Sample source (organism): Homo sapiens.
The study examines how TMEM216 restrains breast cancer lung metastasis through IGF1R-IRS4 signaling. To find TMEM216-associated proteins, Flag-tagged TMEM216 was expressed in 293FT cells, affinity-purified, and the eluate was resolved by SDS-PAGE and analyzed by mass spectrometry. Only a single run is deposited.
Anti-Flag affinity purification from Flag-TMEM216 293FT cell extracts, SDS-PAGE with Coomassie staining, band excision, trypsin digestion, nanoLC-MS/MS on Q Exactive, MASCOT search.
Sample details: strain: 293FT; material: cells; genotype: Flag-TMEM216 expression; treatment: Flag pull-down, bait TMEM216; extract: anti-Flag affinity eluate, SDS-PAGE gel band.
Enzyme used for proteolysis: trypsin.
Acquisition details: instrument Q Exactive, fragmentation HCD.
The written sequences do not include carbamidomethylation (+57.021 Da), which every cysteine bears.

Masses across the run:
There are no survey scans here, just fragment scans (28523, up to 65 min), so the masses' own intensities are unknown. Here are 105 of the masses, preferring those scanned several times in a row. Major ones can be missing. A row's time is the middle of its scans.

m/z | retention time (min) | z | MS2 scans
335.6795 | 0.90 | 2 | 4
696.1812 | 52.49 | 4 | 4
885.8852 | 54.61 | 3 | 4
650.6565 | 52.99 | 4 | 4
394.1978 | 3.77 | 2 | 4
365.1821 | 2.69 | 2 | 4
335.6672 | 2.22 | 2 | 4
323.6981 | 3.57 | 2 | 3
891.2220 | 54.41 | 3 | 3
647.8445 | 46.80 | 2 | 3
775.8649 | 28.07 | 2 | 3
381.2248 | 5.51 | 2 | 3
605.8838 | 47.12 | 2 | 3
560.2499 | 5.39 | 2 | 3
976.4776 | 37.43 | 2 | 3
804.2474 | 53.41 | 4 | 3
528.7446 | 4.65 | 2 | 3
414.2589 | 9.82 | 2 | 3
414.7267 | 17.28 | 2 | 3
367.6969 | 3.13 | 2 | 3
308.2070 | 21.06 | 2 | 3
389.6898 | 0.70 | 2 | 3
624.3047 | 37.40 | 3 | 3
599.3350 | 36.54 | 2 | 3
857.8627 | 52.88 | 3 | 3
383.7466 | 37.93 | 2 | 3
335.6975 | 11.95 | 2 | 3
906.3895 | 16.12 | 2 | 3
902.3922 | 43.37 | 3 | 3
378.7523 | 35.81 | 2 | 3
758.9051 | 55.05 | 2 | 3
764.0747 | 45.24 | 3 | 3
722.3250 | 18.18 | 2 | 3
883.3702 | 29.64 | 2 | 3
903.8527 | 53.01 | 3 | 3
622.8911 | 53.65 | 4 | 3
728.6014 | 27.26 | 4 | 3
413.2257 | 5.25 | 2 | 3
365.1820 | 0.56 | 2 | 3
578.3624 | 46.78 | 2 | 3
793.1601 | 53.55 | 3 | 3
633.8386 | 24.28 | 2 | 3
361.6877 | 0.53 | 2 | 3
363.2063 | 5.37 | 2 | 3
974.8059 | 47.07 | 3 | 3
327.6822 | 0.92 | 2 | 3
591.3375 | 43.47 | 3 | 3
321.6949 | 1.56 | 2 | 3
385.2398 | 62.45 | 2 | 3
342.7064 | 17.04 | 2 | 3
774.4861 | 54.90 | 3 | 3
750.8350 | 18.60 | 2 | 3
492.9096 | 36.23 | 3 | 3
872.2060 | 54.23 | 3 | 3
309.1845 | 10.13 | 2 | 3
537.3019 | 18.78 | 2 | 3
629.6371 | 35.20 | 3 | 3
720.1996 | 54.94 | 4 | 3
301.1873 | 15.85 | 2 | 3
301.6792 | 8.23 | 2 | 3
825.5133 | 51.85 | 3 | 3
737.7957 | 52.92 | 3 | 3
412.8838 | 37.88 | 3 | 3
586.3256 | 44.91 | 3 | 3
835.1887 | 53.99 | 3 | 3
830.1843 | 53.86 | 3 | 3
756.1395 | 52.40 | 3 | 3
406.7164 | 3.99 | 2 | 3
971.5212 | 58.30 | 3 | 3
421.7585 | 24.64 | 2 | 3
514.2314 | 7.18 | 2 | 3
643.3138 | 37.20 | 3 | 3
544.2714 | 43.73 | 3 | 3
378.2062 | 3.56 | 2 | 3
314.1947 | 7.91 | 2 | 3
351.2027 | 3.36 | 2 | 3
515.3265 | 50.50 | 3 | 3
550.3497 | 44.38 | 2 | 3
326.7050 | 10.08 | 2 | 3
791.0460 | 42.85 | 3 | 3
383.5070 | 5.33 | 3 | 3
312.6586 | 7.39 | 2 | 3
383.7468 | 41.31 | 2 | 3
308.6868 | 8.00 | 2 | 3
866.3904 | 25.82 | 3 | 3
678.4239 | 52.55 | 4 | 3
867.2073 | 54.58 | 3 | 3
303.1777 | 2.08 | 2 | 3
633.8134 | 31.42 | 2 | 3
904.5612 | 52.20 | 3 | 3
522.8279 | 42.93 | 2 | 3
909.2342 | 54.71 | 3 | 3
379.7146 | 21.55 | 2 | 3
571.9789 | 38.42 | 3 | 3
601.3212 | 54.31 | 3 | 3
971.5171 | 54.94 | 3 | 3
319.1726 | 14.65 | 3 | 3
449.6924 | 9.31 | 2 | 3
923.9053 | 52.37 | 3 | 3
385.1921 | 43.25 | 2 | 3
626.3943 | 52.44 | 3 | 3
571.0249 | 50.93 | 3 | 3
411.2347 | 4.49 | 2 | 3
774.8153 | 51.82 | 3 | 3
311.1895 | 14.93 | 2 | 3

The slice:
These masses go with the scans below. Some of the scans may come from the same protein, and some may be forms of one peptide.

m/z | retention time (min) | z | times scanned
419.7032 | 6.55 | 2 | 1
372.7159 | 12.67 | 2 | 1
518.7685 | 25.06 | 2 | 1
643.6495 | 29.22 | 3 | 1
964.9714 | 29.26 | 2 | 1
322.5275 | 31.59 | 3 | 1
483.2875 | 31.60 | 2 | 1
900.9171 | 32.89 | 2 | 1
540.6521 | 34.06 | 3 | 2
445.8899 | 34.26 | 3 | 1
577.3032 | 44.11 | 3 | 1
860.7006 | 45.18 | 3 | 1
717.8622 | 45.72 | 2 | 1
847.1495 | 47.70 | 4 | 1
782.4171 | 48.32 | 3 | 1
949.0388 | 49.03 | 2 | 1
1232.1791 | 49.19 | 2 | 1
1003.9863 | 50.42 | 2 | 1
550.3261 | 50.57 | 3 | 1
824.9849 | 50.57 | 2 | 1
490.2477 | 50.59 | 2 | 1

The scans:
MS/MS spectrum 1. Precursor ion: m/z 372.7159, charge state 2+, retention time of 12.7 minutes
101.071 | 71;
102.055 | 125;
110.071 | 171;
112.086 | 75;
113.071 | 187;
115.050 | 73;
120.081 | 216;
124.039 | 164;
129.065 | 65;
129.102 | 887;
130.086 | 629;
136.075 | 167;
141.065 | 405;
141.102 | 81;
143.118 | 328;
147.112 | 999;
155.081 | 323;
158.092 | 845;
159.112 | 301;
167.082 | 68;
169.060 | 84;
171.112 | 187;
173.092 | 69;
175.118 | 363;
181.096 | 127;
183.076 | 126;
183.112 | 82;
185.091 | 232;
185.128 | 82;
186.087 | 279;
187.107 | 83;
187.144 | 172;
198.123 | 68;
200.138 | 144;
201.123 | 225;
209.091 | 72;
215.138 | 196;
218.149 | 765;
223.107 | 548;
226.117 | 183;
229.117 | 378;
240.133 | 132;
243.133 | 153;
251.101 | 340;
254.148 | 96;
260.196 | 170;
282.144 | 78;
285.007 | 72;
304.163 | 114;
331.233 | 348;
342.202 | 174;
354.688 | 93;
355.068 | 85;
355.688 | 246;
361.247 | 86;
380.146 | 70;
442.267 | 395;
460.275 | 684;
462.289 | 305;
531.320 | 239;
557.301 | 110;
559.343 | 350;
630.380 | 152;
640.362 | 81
Interpretation: NAVELAK (prob. 0.99)
Assigned peaks: 147.112 [y1], 218.149 [y2], 331.233 [y3], 460.275 [y4], 559.343 [y5], 630.380 [y6], 186.087 [b2], 129.102 [y1-18], 130.086 [y1-17], 200.138 [y2-18], 201.123 [y2-17], 442.267 [y4-18], 169.060 [b2-17], 158.092 [a2], 342.202 [int. VEL], 102.055 [imm E]

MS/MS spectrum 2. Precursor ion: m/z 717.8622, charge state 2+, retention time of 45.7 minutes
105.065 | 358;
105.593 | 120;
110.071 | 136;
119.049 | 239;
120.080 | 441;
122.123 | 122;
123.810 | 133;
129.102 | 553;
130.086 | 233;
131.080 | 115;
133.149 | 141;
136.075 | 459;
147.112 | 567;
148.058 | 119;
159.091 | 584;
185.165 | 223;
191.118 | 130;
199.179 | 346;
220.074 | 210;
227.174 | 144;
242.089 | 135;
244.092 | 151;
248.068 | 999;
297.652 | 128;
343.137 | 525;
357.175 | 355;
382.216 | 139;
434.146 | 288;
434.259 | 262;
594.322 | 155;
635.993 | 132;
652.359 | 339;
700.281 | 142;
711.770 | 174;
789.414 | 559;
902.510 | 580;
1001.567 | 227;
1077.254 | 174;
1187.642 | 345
Interpretation: SCWVLHAFSSLK (prob. 0.99)
Assigned peaks: 147.112 [y1], 434.259 [y4], 652.359 [y6], 789.414 [y7], 902.510 [y8], 1001.567 [y9], 1187.642 [y10], 594.322 [y10^2], 248.068 [b2], 434.146 [b3], 129.102 [y1-18], 130.086 [y1-17], 220.074 [a2], 110.071 [imm H], 120.080 [imm F], 159.091 [imm W]

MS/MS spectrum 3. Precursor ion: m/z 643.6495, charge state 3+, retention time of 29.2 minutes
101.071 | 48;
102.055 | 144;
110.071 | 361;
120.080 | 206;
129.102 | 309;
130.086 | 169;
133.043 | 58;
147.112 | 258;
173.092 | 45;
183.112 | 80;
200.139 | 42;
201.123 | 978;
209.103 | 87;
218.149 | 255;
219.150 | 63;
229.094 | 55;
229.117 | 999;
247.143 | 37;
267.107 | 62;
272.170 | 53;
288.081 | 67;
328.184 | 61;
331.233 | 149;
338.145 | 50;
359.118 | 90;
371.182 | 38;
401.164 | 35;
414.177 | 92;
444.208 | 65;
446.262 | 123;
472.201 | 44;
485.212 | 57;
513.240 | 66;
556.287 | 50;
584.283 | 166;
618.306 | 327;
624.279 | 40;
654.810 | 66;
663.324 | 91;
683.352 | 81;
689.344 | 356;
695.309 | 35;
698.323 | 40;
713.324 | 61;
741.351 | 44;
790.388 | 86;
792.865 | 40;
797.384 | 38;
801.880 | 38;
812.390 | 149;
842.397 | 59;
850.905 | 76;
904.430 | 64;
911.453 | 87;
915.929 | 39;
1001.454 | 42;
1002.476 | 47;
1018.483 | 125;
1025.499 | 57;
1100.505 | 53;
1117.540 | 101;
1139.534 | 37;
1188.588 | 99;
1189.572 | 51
Interpretation: VEVFEHAVNNTAGDDLAK (prob. 0.99)
Assigned peaks: 147.112 [y1], 218.149 [y2], 331.233 [y3], 446.262 [y4], 618.306 [y6], 689.344 [y7], 790.388 [y8], 904.430 [y9], 1018.483 [y10], 1117.540 [y11], 1188.588 [y12], 663.324 [y13^2], 850.905 [y16^2], 229.117 [b2], 328.184 [b3], 741.351 [b6], 371.182 [b6^2], 812.390 [b7], 911.453 [b8], 1025.499 [b9], 1139.534 [b10], 129.102 [y1-18], 130.086 [y1-17], 200.139 [y2-18], 444.208 [y9-17^2], 1001.454 [y10-17], 1100.505 [y11-17], 654.810 [y13-17^2], 792.865 [y15-17^2], 842.397 [y16-17^2], 201.123 [a2], 173.092 [int. TA], 209.103 [int. HA], 219.150 [int. VF-28], 229.094 [int. NN], 247.143 [int. VF], 267.107 [int. EH], 288.081 [int. GDD], 338.145 [int. EHA], 359.118 [int. AGDD], 401.164 [int. GDDL], 414.177 [int. FEH], 485.212 [int. FEHA], 513.240 [int. VFEH], 102.055 [imm E], 110.071 [imm H], 120.080 [imm F]

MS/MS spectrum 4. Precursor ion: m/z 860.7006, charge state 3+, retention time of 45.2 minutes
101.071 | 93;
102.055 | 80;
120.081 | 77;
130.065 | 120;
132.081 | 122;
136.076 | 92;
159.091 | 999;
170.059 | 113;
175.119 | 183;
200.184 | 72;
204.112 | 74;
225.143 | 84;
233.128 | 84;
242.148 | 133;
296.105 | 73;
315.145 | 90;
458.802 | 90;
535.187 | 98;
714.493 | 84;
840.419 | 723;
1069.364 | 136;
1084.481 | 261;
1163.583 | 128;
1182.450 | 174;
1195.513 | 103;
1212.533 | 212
Interpretation: CYKDEDEELWQEDPYEYIR (prob. 0.90)
Assigned peaks: 175.119 [y1], 840.419 [y6], 1084.481 [y8], 1212.533 [y9], 1069.364 [b8], 535.187 [b8^2], 1182.450 [b9], 1195.513 [y9-17], 296.105 [a2], 315.145 [int. WQ], 101.071 [imm Q], 102.055 [imm E], 136.076 [imm Y], 159.091 [imm W]

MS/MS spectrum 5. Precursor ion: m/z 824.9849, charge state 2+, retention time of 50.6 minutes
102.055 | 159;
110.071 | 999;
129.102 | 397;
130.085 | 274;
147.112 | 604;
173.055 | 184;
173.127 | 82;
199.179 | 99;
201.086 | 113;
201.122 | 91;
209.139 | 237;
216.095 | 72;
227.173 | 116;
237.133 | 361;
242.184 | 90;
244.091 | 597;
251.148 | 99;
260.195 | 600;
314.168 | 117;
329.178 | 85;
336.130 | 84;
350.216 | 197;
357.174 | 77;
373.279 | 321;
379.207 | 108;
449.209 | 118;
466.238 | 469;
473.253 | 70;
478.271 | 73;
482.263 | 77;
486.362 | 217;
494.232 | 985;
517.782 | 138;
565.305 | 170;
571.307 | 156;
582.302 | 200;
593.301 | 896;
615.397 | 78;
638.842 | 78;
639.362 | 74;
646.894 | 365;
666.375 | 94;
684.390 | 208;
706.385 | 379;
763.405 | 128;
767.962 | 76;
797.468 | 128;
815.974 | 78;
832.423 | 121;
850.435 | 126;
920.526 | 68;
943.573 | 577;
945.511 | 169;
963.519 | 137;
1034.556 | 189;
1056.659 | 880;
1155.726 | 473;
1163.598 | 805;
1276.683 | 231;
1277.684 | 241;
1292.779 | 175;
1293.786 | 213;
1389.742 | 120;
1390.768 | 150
Interpretation: DGALHVIGSLAEILLK (prob. 0.99)
Assigned peaks: 147.112 [y1], 260.195 [y2], 373.279 [y3], 486.362 [y4], 943.573 [y9], 1056.659 [y10], 1155.726 [y11], 1292.779 [y12], 646.894 [y12^2], 173.055 [b2], 244.091 [b3], 357.174 [b4], 494.232 [b5], 593.301 [b6], 706.385 [b7], 763.405 [b8], 850.435 [b9], 963.519 [b10], 482.263 [b10^2], 1034.556 [b11], 517.782 [b11^2], 1163.598 [b12], 582.302 [b12^2], 1276.683 [b13], 638.842 [b13^2], 129.102 [y1-18], 130.085 [y1-17], 242.184 [y2-18], 832.423 [b9-18], 945.511 [b10-18], 473.253 [b10-18^2], 216.095 [a3], 329.178 [a4], 466.238 [a5], 565.305 [a6], 815.974 [parent-18^2], 173.127 [int. SL-28], 199.179 [int. IL-28], 201.086 [int. AE], 201.122 [int. SL], 209.139 [int. HV-28], 227.173 [int. IL], 237.133 [int. HV], 251.148 [int. LH], 314.168 [int. LAE], 350.216 [int. LHV], 379.207 [int. GALH], 102.055 [imm E], 110.071 [imm H], 1277.684 [b13 13C], 1293.786 [y12 13C]

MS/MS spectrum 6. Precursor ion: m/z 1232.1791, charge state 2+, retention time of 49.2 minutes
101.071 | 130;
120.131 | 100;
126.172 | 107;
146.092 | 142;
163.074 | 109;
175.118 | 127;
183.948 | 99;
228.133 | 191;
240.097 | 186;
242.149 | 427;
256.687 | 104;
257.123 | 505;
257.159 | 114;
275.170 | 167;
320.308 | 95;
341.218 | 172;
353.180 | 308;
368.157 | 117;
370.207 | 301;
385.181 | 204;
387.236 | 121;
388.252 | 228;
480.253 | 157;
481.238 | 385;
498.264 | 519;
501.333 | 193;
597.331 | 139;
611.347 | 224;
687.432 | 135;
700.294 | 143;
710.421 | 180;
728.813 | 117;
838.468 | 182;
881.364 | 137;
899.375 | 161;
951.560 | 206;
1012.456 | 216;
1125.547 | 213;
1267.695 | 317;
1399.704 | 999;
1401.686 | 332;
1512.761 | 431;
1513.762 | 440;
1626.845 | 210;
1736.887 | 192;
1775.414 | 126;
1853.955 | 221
Interpretation: IQQQIVQLLPDSSYYSVLLQK (prob. 0.99)
Assigned peaks: 275.170 [y2], 388.252 [y3], 501.333 [y4], 687.432 [y6], 1399.704 [y12], 242.149 [b2], 370.207 [b3], 498.264 [b4], 611.347 [b5], 710.421 [b6], 838.468 [b7], 951.560 [b8], 257.159 [y2-18], 1736.887 [y15-17], 353.180 [b3-17], 480.253 [b4-18], 481.238 [b4-17], 228.133 [int. VQ], 257.123 [int. QQ], 341.218 [int. QIV], 385.181 [int. QQQ], 101.071 [imm Q]

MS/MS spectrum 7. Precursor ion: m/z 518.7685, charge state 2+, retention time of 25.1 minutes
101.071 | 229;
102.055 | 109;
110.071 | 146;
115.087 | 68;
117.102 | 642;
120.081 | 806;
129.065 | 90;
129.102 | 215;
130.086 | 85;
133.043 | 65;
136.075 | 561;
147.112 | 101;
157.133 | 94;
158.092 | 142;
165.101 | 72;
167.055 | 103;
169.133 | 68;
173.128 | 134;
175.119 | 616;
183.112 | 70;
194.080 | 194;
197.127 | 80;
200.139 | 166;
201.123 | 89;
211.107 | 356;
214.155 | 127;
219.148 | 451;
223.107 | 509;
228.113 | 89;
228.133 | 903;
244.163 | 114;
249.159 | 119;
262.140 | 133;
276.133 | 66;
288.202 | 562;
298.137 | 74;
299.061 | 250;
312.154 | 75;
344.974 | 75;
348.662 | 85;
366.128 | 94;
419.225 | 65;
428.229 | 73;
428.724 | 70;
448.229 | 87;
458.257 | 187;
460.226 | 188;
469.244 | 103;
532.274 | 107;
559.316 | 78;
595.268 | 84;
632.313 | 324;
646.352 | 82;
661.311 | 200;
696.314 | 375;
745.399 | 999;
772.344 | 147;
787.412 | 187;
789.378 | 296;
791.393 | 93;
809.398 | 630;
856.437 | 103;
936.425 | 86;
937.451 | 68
Interpretation: VQLTM[Oxidation]CLR (prob. 0.99)
Assigned peaks: 175.119 [y1], 288.202 [y2], 448.229 [y3], 595.268 [y4], 298.137 [y4^2], 696.314 [y5], 348.662 [y5^2], 809.398 [y6], 937.451 [y7], 228.133 [b2], 158.092 [y1-17], 632.313 [y5-64], 745.399 [y6-64], 791.393 [y6-18], 460.226 [y7-18^2], 211.107 [b2-17], 200.139 [a2], 101.071 [imm Q], 133.043 [imm C(cam)]

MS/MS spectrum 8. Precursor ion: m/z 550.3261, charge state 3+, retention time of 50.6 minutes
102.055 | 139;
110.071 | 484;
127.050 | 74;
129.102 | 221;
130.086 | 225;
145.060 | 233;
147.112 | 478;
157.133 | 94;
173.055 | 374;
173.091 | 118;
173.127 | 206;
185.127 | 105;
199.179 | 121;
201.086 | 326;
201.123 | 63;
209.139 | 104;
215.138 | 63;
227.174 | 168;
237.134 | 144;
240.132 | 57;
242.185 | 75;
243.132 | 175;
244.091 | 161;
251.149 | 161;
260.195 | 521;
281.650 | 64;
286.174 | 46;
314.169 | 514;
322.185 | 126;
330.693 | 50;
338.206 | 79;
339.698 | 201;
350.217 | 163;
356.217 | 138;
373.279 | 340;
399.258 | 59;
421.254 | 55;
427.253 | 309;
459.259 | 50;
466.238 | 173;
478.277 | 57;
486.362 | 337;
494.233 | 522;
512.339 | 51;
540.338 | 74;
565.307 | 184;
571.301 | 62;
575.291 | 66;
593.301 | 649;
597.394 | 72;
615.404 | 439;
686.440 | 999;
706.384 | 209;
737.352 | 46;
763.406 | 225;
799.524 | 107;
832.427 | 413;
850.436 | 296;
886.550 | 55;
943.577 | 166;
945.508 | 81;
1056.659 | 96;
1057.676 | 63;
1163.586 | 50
Same neutral mass as scan 5, in a different charge state and at about the same time. The peaks in common include scan 5's b8, b9, y1, y2, y3, y4, y9 and y10.
Interpretation: DGALHVIGSLAEILLK (prob. 0.99)
Assigned peaks: 147.112 [y1], 260.195 [y2], 373.279 [y3], 486.362 [y4], 615.404 [y5], 686.440 [y6], 799.524 [y7], 886.550 [y8], 943.577 [y9], 1056.659 [y10], 173.055 [b2], 244.091 [b3], 494.233 [b5], 593.301 [b6], 706.384 [b7], 763.406 [b8], 850.436 [b9], 129.102 [y1-18], 130.086 [y1-17], 242.185 [y2-18], 597.394 [y5-18], 575.291 [b6-18], 832.427 [b9-18], 945.508 [b10-18], 145.060 [a2], 466.238 [a5], 565.307 [a6], 157.133 [int. AL-28], 173.091 [int. AE-28], 173.127 [int. SL-28], 185.127 [int. AL], 199.179 [int. IL-28], 201.086 [int. AE], 201.123 [int. SL], 209.139 [int. HV-28], 215.138 [int. EI-28], 227.174 [int. IL], 237.134 [int. HV], 243.132 [int. EI], 251.149 [int. LH], 314.169 [int. LAE], 322.185 [int. ALH], 338.206 [int. EIL-18], 350.217 [int. LHV], 356.217 [int. EIL], 421.254 [int. ALHV], 427.253 [int. LAEI], 102.055 [imm E], 110.071 [imm H]

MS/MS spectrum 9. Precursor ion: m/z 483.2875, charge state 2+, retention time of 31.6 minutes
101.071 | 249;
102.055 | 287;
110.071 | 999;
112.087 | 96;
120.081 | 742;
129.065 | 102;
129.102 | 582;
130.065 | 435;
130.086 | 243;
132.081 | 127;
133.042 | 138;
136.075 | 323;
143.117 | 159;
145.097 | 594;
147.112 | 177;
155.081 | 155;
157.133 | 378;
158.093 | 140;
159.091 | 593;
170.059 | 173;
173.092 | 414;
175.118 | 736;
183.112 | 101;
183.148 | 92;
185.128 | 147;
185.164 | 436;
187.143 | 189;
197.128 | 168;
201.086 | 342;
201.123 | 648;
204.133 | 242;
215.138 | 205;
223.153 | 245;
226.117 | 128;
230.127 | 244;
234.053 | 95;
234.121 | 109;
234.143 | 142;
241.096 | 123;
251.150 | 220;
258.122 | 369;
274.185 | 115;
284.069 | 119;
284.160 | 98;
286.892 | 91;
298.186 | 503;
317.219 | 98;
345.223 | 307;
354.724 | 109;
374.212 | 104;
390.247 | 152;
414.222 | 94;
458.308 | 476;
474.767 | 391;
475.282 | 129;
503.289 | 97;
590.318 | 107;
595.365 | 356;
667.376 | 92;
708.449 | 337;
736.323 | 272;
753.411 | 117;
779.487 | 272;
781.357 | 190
Interpretation: WALHIVAR (prob. 0.99)
Assigned peaks: 175.118 [y1], 345.223 [y3], 458.308 [y4], 595.365 [y5], 298.186 [y5^2], 708.449 [y6], 354.724 [y6^2], 779.487 [y7], 390.247 [y7^2], 258.122 [b2], 158.093 [y1-17], 230.127 [a2], 474.767 [parent-17^2], 110.071 [imm H], 112.087 [imm R-17], 159.091 [imm W]

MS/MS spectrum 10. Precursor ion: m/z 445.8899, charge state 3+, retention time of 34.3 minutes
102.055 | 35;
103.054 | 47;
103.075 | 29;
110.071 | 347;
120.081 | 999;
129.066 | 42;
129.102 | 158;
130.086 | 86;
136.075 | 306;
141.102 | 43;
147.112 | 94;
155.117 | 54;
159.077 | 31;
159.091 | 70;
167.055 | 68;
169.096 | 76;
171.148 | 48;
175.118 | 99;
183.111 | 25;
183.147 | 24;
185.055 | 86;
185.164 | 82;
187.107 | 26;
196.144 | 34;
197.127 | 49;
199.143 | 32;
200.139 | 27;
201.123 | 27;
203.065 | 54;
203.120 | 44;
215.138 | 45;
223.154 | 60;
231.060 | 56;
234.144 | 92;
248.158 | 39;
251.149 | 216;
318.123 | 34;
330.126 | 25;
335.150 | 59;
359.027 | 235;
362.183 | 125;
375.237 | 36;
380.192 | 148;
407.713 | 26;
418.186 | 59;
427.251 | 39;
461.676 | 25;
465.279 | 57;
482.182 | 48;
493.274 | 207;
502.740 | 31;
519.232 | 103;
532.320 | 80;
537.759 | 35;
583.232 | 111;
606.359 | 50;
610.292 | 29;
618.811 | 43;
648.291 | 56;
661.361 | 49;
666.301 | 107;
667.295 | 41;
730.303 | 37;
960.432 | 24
Interpretation: HLEILFTM[Oxidation]CR (prob. 0.99)
Assigned peaks: 175.118 [y1], 335.150 [y2], 482.182 [y3], 583.232 [y4], 730.303 [y5], 251.149 [b2], 380.192 [b3], 493.274 [b4], 606.359 [b5], 318.123 [y2-17], 418.186 [y3-64], 519.232 [y4-64], 666.301 [y5-64], 362.183 [b3-18], 223.154 [a2], 465.279 [a4], 102.055 [imm E], 110.071 [imm H], 120.081 [imm F]

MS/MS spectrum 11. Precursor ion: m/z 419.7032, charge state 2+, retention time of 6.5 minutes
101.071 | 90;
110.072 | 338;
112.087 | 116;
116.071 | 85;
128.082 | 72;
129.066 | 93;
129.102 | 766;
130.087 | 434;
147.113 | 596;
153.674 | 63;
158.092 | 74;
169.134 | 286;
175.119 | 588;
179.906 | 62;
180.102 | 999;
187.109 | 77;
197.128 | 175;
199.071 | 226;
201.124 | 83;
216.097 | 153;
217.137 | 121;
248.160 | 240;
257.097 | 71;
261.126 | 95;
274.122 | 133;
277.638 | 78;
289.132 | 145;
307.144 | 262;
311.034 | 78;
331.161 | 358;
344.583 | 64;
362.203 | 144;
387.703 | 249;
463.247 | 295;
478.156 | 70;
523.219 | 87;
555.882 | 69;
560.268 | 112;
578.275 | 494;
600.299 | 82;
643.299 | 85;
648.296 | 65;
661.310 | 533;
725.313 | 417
Interpretation: LM[Oxidation]DTNTK (prob. 0.99)
Assigned peaks: 147.113 [y1], 248.160 [y2], 362.203 [y3], 463.247 [y4], 578.275 [y5], 725.313 [y6], 261.126 [b2], 129.102 [y1-18], 130.087 [y1-17], 560.268 [y5-18], 661.310 [y6-64], 197.128 [b2-64], 387.703 [parent-64^2], 478.156 [int. M[Oxidation]DTN]

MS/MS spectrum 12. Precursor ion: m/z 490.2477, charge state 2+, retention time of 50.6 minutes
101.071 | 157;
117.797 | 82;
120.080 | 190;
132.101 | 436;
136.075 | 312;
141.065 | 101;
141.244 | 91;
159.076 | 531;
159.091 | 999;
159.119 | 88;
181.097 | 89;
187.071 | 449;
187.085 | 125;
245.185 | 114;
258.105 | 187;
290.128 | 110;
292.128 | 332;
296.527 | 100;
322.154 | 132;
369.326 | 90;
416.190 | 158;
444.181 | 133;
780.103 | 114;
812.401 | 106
Interpretation: DAAWYQLL (prob. 0.98)
Assigned peaks: 132.101 [y1], 245.185 [y2], 187.071 [b2], 258.105 [b3], 444.181 [b4], 159.076 [a2], 416.190 [a4], 292.128 [int. YQ], 101.071 [imm Q], 136.075 [imm Y], 159.091 [imm W]

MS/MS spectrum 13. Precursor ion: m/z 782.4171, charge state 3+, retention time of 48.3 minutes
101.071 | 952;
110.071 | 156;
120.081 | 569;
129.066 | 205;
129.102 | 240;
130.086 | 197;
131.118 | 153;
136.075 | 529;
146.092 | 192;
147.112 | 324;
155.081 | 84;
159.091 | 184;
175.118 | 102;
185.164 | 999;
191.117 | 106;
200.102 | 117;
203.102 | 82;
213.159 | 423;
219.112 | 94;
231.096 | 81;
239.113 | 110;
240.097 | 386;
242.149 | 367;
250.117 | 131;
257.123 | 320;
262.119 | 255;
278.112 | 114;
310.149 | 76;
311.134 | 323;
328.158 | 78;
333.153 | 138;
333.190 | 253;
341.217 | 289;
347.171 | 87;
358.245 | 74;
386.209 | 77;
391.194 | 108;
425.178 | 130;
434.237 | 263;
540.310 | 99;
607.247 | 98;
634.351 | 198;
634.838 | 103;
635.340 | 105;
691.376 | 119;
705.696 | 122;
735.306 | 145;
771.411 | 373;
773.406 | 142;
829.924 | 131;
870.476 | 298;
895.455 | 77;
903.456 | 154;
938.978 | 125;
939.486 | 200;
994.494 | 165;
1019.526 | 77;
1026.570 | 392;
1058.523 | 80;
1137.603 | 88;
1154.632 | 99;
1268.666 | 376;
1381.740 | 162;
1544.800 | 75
Interpretation: VLQQAFNYLNQGVVHSITWK (prob. 0.99)
Assigned peaks: 147.112 [y1], 333.190 [y2], 434.237 [y3], 634.351 [y5], 771.411 [y6], 386.209 [y6^2], 870.476 [y7], 1026.570 [y9], 1154.632 [y10], 1268.666 [y11], 634.838 [y11^2], 1381.740 [y12], 691.376 [y12^2], 1544.800 [y13], 829.924 [y14^2], 903.456 [y15^2], 938.978 [y16^2], 213.159 [b2], 341.217 [b3], 540.310 [b5], 129.102 [y1-18], 130.086 [y1-17], 1137.603 [y10-17], 994.494 [y17-17^2], 1058.523 [y18-17^2], 185.164 [a2], 191.117 [int. AF-28], 200.102 [int. QA], 219.112 [int. AF], 242.149 [int. LQ], 250.117 [int. NY-28], 257.123 [int. QQ], 262.119 [int. FN], 278.112 [int. NY], 328.158 [int. QQA], 333.153 [int. AFN], 347.171 [int. QAF], 391.194 [int. NYL], 425.178 [int. FNY], 101.071 [imm Q], 110.071 [imm H], 120.081 [imm F], 136.075 [imm Y], 159.091 [imm W], 635.340 [y11^2 13C], 939.486 [y16^2 13C]

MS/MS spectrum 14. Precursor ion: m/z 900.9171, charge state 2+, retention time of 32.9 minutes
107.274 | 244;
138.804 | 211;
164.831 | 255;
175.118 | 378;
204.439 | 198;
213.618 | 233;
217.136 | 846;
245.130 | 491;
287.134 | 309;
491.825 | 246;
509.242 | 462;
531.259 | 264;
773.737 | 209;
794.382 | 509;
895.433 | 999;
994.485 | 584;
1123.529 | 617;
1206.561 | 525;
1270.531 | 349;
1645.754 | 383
Interpretation: MLTNAM[Oxidation]EVTGLDGNYR (prob. 0.99)
Assigned peaks: 175.118 [y1], 509.242 [y4], 794.382 [y7], 895.433 [y8], 994.485 [y9], 1123.529 [y10], 245.130 [b2], 531.259 [b5], 1206.561 [y11-64], 217.136 [a2], 287.134 [int. TNA]

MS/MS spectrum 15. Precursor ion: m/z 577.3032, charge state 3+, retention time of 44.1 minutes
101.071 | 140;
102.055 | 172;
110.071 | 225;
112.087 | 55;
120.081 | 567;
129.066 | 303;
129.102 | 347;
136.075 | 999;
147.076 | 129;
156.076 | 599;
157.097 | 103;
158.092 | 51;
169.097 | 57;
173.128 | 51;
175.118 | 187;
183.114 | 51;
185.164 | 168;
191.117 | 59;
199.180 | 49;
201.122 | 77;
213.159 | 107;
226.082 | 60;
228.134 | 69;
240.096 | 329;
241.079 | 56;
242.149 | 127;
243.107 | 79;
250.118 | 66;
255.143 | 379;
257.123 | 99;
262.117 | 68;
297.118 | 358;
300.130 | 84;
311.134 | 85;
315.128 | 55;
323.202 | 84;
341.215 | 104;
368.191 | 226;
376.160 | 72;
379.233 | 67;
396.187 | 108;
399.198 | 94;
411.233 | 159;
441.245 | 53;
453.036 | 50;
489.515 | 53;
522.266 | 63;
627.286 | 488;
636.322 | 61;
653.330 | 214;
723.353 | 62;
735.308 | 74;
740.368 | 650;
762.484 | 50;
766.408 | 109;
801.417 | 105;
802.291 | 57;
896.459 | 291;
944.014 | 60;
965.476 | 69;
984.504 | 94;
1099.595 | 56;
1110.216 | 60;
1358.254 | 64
Against scan 13, this peptide measures about 615.34 Da lighter. Recurring here: that scan's b2 and b3. Shifted by that mass, divided by the ion's charge: scan 13's y9 to 411.233 (y4 here), y11 to 653.330 (y6 here), y12 to 766.408 (y7 here), y14^2 to 522.266 (y9^2 here).
Interpretation: VLQQAFNYLNQGVVH (prob. 0.99)
Assigned peaks: 156.076 [y1], 255.143 [y2], 411.233 [y4], 653.330 [y6], 766.408 [y7], 522.266 [y9^2], 213.159 [b2], 341.215 [b3], 801.417 [b7], 323.202 [b3-18], 185.164 [a2], 300.130 [int. NQG], 399.198 [int. NQGV], 441.245 [int. LQQA], 101.071 [imm Q], 110.071 [imm H], 120.081 [imm F], 136.075 [imm Y]

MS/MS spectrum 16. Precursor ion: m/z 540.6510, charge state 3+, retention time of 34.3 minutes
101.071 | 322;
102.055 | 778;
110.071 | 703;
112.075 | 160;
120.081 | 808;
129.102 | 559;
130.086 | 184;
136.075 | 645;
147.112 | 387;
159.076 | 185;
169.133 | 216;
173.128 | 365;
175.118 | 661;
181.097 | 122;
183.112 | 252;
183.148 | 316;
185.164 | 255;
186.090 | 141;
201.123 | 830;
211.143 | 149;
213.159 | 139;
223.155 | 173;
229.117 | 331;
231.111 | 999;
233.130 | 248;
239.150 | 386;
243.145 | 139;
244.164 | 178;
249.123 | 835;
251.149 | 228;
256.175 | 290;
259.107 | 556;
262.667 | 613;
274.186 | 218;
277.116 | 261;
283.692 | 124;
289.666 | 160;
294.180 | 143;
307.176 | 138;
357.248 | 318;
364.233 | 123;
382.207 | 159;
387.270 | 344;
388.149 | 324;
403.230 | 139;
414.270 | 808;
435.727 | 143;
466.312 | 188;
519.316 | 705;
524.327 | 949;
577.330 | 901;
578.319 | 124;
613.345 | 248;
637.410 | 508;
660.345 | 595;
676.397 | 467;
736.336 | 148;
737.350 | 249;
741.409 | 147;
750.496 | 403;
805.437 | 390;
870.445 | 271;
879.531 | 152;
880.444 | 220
Interpretation: VRPIM[Oxidation]QELLHIVR (prob. 0.99)
Assigned peaks: 175.118 [y1], 274.186 [y2], 387.270 [y3], 524.327 [y4], 262.667 [y4^2], 637.410 [y5], 750.496 [y6], 879.531 [y7], 256.175 [b2], 466.312 [b4], 613.345 [b5], 307.176 [b5^2], 741.409 [b6], 870.445 [b7], 435.727 [b7^2], 239.150 [b2-17], 519.316 [parent-64^3], 364.233 [int. LLH], 101.071 [imm Q], 102.055 [imm E], 110.071 [imm H]

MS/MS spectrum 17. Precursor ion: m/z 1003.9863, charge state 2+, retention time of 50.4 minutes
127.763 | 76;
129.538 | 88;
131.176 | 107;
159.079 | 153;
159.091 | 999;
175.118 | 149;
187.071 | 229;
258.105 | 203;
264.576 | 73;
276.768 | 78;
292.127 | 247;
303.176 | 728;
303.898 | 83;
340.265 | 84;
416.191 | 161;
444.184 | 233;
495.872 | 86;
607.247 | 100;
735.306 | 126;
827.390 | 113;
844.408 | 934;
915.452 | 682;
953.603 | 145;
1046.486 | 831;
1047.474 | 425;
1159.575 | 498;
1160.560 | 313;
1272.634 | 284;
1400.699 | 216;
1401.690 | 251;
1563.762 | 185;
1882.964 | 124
Against scan 12, this peptide measures about 1027.48 Da heavier. Recurring here: that scan's b2, b3 and b4. Moved by the same mass: that scan's y1 to 1159.575 (y10 here), y2 to 1272.634 (y11 here).
Interpretation: DAAWYQLLMAPLSEDQR (prob. 0.99)
Assigned peaks: 175.118 [y1], 303.176 [y2], 844.408 [y7], 915.452 [y8], 1046.486 [y9], 1159.575 [y10], 1272.634 [y11], 1400.699 [y12], 1563.762 [y13], 187.071 [b2], 258.105 [b3], 444.184 [b4], 607.247 [b5], 735.306 [b6], 827.390 [y7-17], 159.079 [a2], 416.191 [a4], 292.127 [int. YQ], 159.091 [imm W], 1401.690 [y12 13C]

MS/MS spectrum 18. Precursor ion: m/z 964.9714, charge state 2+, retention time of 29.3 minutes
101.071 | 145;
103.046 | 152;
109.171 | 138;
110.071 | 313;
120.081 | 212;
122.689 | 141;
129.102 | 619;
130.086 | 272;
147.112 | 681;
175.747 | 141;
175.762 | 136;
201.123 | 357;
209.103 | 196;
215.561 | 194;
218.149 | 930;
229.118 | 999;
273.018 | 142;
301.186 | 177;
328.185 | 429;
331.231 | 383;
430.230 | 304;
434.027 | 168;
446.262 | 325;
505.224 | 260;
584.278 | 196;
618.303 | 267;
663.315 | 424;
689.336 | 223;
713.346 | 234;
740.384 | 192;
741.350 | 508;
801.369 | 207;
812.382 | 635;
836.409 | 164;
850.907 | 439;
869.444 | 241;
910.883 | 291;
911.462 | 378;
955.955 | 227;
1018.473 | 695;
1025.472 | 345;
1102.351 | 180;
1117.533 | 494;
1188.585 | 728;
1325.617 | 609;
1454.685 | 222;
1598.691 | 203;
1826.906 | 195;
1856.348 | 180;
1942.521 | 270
The same neutral mass as scan 3, at another charge and at about the same time. The peaks in common include that scan's y4, y6, y7, y10, y11, y12, y13^2 and y16^2.
Interpretation: VEVFEHAVNNTAGDDLAK (prob. 0.99)
Assigned peaks: 147.112 [y1], 218.149 [y2], 331.231 [y3], 446.262 [y4], 618.303 [y6], 689.336 [y7], 1018.473 [y10], 1117.533 [y11], 1188.585 [y12], 1325.617 [y13], 663.315 [y13^2], 1454.685 [y14], 801.369 [y15^2], 850.907 [y16^2], 229.118 [b2], 328.185 [b3], 741.350 [b6], 812.382 [b7], 911.462 [b8], 1598.691 [b15], 129.102 [y1-18], 130.086 [y1-17], 201.123 [a2], 955.955 [parent-18^2], 209.103 [int. HA], 505.224 [int. EVFE], 110.071 [imm H], 120.081 [imm F]

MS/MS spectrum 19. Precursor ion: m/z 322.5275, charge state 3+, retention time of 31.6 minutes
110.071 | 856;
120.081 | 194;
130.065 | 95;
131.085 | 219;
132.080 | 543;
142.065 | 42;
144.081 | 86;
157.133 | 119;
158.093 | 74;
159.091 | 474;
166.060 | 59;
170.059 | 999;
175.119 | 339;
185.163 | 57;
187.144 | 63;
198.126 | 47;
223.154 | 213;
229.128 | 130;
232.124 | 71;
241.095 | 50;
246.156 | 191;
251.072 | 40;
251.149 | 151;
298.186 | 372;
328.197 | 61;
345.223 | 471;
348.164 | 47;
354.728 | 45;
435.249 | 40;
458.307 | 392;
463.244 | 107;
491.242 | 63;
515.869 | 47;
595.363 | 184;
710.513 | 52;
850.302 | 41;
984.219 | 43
Same neutral mass as scan 9, at another charge and at about the same time. Recurring here: that scan's y1, y3, y4, y5, y5^2 and y6^2.
Interpretation: WALHIVAR (prob. 0.99)
Assigned peaks: 175.119 [y1], 246.156 [y2], 345.223 [y3], 458.307 [y4], 595.363 [y5], 298.186 [y5^2], 354.728 [y6^2], 158.093 [y1-17], 229.128 [y2-17], 328.197 [y3-17], 223.154 [int. LH-28], 251.149 [int. LH], 110.071 [imm H], 159.091 [imm W]

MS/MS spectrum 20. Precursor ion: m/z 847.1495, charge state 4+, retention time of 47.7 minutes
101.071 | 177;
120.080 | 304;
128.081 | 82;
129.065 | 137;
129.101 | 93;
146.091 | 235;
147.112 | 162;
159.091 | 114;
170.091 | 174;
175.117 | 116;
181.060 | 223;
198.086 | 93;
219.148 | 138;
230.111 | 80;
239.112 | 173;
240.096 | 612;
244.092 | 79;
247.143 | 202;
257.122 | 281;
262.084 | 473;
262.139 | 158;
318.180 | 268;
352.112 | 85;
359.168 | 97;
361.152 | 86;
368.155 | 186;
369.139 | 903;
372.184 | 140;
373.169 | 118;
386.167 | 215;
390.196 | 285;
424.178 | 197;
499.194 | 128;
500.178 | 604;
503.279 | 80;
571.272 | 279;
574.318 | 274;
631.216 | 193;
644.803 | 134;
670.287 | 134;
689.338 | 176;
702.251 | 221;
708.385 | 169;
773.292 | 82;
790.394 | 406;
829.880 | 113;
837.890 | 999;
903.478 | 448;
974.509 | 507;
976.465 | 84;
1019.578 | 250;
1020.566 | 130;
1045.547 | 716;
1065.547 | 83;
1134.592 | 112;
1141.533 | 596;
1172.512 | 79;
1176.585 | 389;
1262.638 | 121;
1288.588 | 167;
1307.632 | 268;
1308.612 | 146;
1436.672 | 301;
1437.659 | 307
Interpretation: NM[Oxidation]VTQYWPDREPPPGEAIFPFNIHENDR (prob. 0.60)
Assigned peaks: 175.117 [y1], 670.287 [y5], 1141.533 [y9], 571.272 [y9^2], 1288.588 [y10], 644.803 [y10^2], 262.084 [b2], 361.152 [b3], 1308.612 [y22-17^2], 198.086 [b2-64], 101.071 [imm Q], 120.080 [imm F], 159.091 [imm W]

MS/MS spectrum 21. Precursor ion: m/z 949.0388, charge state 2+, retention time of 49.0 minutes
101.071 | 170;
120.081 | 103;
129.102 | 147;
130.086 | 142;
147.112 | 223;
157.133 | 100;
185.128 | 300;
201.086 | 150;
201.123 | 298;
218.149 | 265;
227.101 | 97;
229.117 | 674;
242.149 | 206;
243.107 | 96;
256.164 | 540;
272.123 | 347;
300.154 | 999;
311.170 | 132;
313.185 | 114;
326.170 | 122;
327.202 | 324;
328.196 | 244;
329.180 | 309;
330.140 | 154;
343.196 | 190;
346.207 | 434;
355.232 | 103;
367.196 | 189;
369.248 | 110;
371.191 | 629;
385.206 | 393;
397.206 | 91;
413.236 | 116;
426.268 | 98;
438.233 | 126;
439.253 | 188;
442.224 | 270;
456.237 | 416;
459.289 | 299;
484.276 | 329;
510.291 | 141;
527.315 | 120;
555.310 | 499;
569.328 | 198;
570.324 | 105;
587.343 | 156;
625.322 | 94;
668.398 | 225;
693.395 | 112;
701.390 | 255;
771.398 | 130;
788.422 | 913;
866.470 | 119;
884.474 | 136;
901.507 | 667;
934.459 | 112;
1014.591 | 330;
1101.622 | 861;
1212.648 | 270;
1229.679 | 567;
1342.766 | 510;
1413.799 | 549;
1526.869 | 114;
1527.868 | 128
Interpretation: VEAALALQSLISNQIQAK (prob. 0.99)
Assigned peaks: 147.112 [y1], 218.149 [y2], 346.207 [y3], 459.289 [y4], 587.343 [y5], 701.390 [y6], 788.422 [y7], 901.507 [y8], 1014.591 [y9], 1101.622 [y10], 1229.679 [y11], 1342.766 [y12], 1413.799 [y13], 229.117 [b2], 300.154 [b3], 371.191 [b4], 484.276 [b5], 555.310 [b6], 668.398 [b7], 129.102 [y1-18], 130.086 [y1-17], 328.196 [y3-18], 329.180 [y3-17], 570.324 [y5-17], 771.398 [y7-17], 884.474 [y8-17], 1212.648 [y11-17], 201.123 [a2], 343.196 [a4], 527.315 [a6], 157.133 [int. AL-28], 185.128 [int. AL], 201.086 [int. EA], 242.149 [int. LQ], 243.107 [int. NQ], 256.164 [int. AAL], 272.123 [int. EAA], 313.185 [int. ALQ], 327.202 [int. AALA], 330.140 [int. SNQ], 369.248 [int. ALAL], 385.206 [int. EAAL], 426.268 [int. LALQ], 101.071 [imm Q]

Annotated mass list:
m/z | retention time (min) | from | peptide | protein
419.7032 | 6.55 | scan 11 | LM[Oxidation]DTNTK | MTOR
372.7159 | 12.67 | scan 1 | NAVELAK | IPO8 (or a close relative)
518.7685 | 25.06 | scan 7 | VQLTM[Oxidation]CLR | IPO8
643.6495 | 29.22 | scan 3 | VEVFEHAVNNTAGDDLAK | MTOR
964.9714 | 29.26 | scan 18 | VEVFEHAVNNTAGDDLAK | MTOR
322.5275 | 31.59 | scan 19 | WALHIVAR | IPO8
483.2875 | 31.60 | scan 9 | WALHIVAR | IPO8
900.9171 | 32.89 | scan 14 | MLTNAM[Oxidation]EVTGLDGNYR | MTOR
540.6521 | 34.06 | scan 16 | VRPIM[Oxidation]QELLHIVR | IPO8
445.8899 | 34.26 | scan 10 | HLEILFTM[Oxidation]CR | IPO8
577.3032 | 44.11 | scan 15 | VLQQAFNYLNQGVVH | IPO8
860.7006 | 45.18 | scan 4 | CYKDEDEELWQEDPYEYIR | IPO8
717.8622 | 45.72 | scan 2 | SCWVLHAFSSLK | IPO8
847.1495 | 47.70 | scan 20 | NM[Oxidation]VTQYWPDREPPPGEAIFPFNIHENDR (uncertain) | IPO8, if the peptide is right
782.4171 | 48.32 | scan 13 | VLQQAFNYLNQGVVHSITWK | IPO8
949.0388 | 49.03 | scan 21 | VEAALALQSLISNQIQAK | IPO8
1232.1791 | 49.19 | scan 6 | IQQQIVQLLPDSSYYSVLLQK | IPO8
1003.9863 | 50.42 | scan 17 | DAAWYQLLMAPLSEDQR | IPO8
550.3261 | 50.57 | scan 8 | DGALHVIGSLAEILLK | IPO8
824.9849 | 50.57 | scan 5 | DGALHVIGSLAEILLK | IPO8
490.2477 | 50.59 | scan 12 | DAAWYQLL | IPO8

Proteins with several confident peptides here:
- Scans 1, 2, 4, 5, 6, 7, 8, 9, 10, 12, 13, 15, 16, 17, 19 and 21: 14 peptides of Importin-8 (IPO8, O15397). These scans cover residues 109-116, 182-202, 264-271, 322-341, 360-378, 431-446, 477-488, 497-503, 516-533, 540-552, 714-723 and 972-988 of its 1037 residues. 1 of the peptides could also come from a close relative. Scan 20 may belong here too.
- Scans 3, 11, 14 and 18: 3 peptides of Serine/threonine-protein kinase mTOR (MTOR, P42345). These scans cover residues 2284-2301, 2382-2397 and 2431-2437 of its 2549 residues.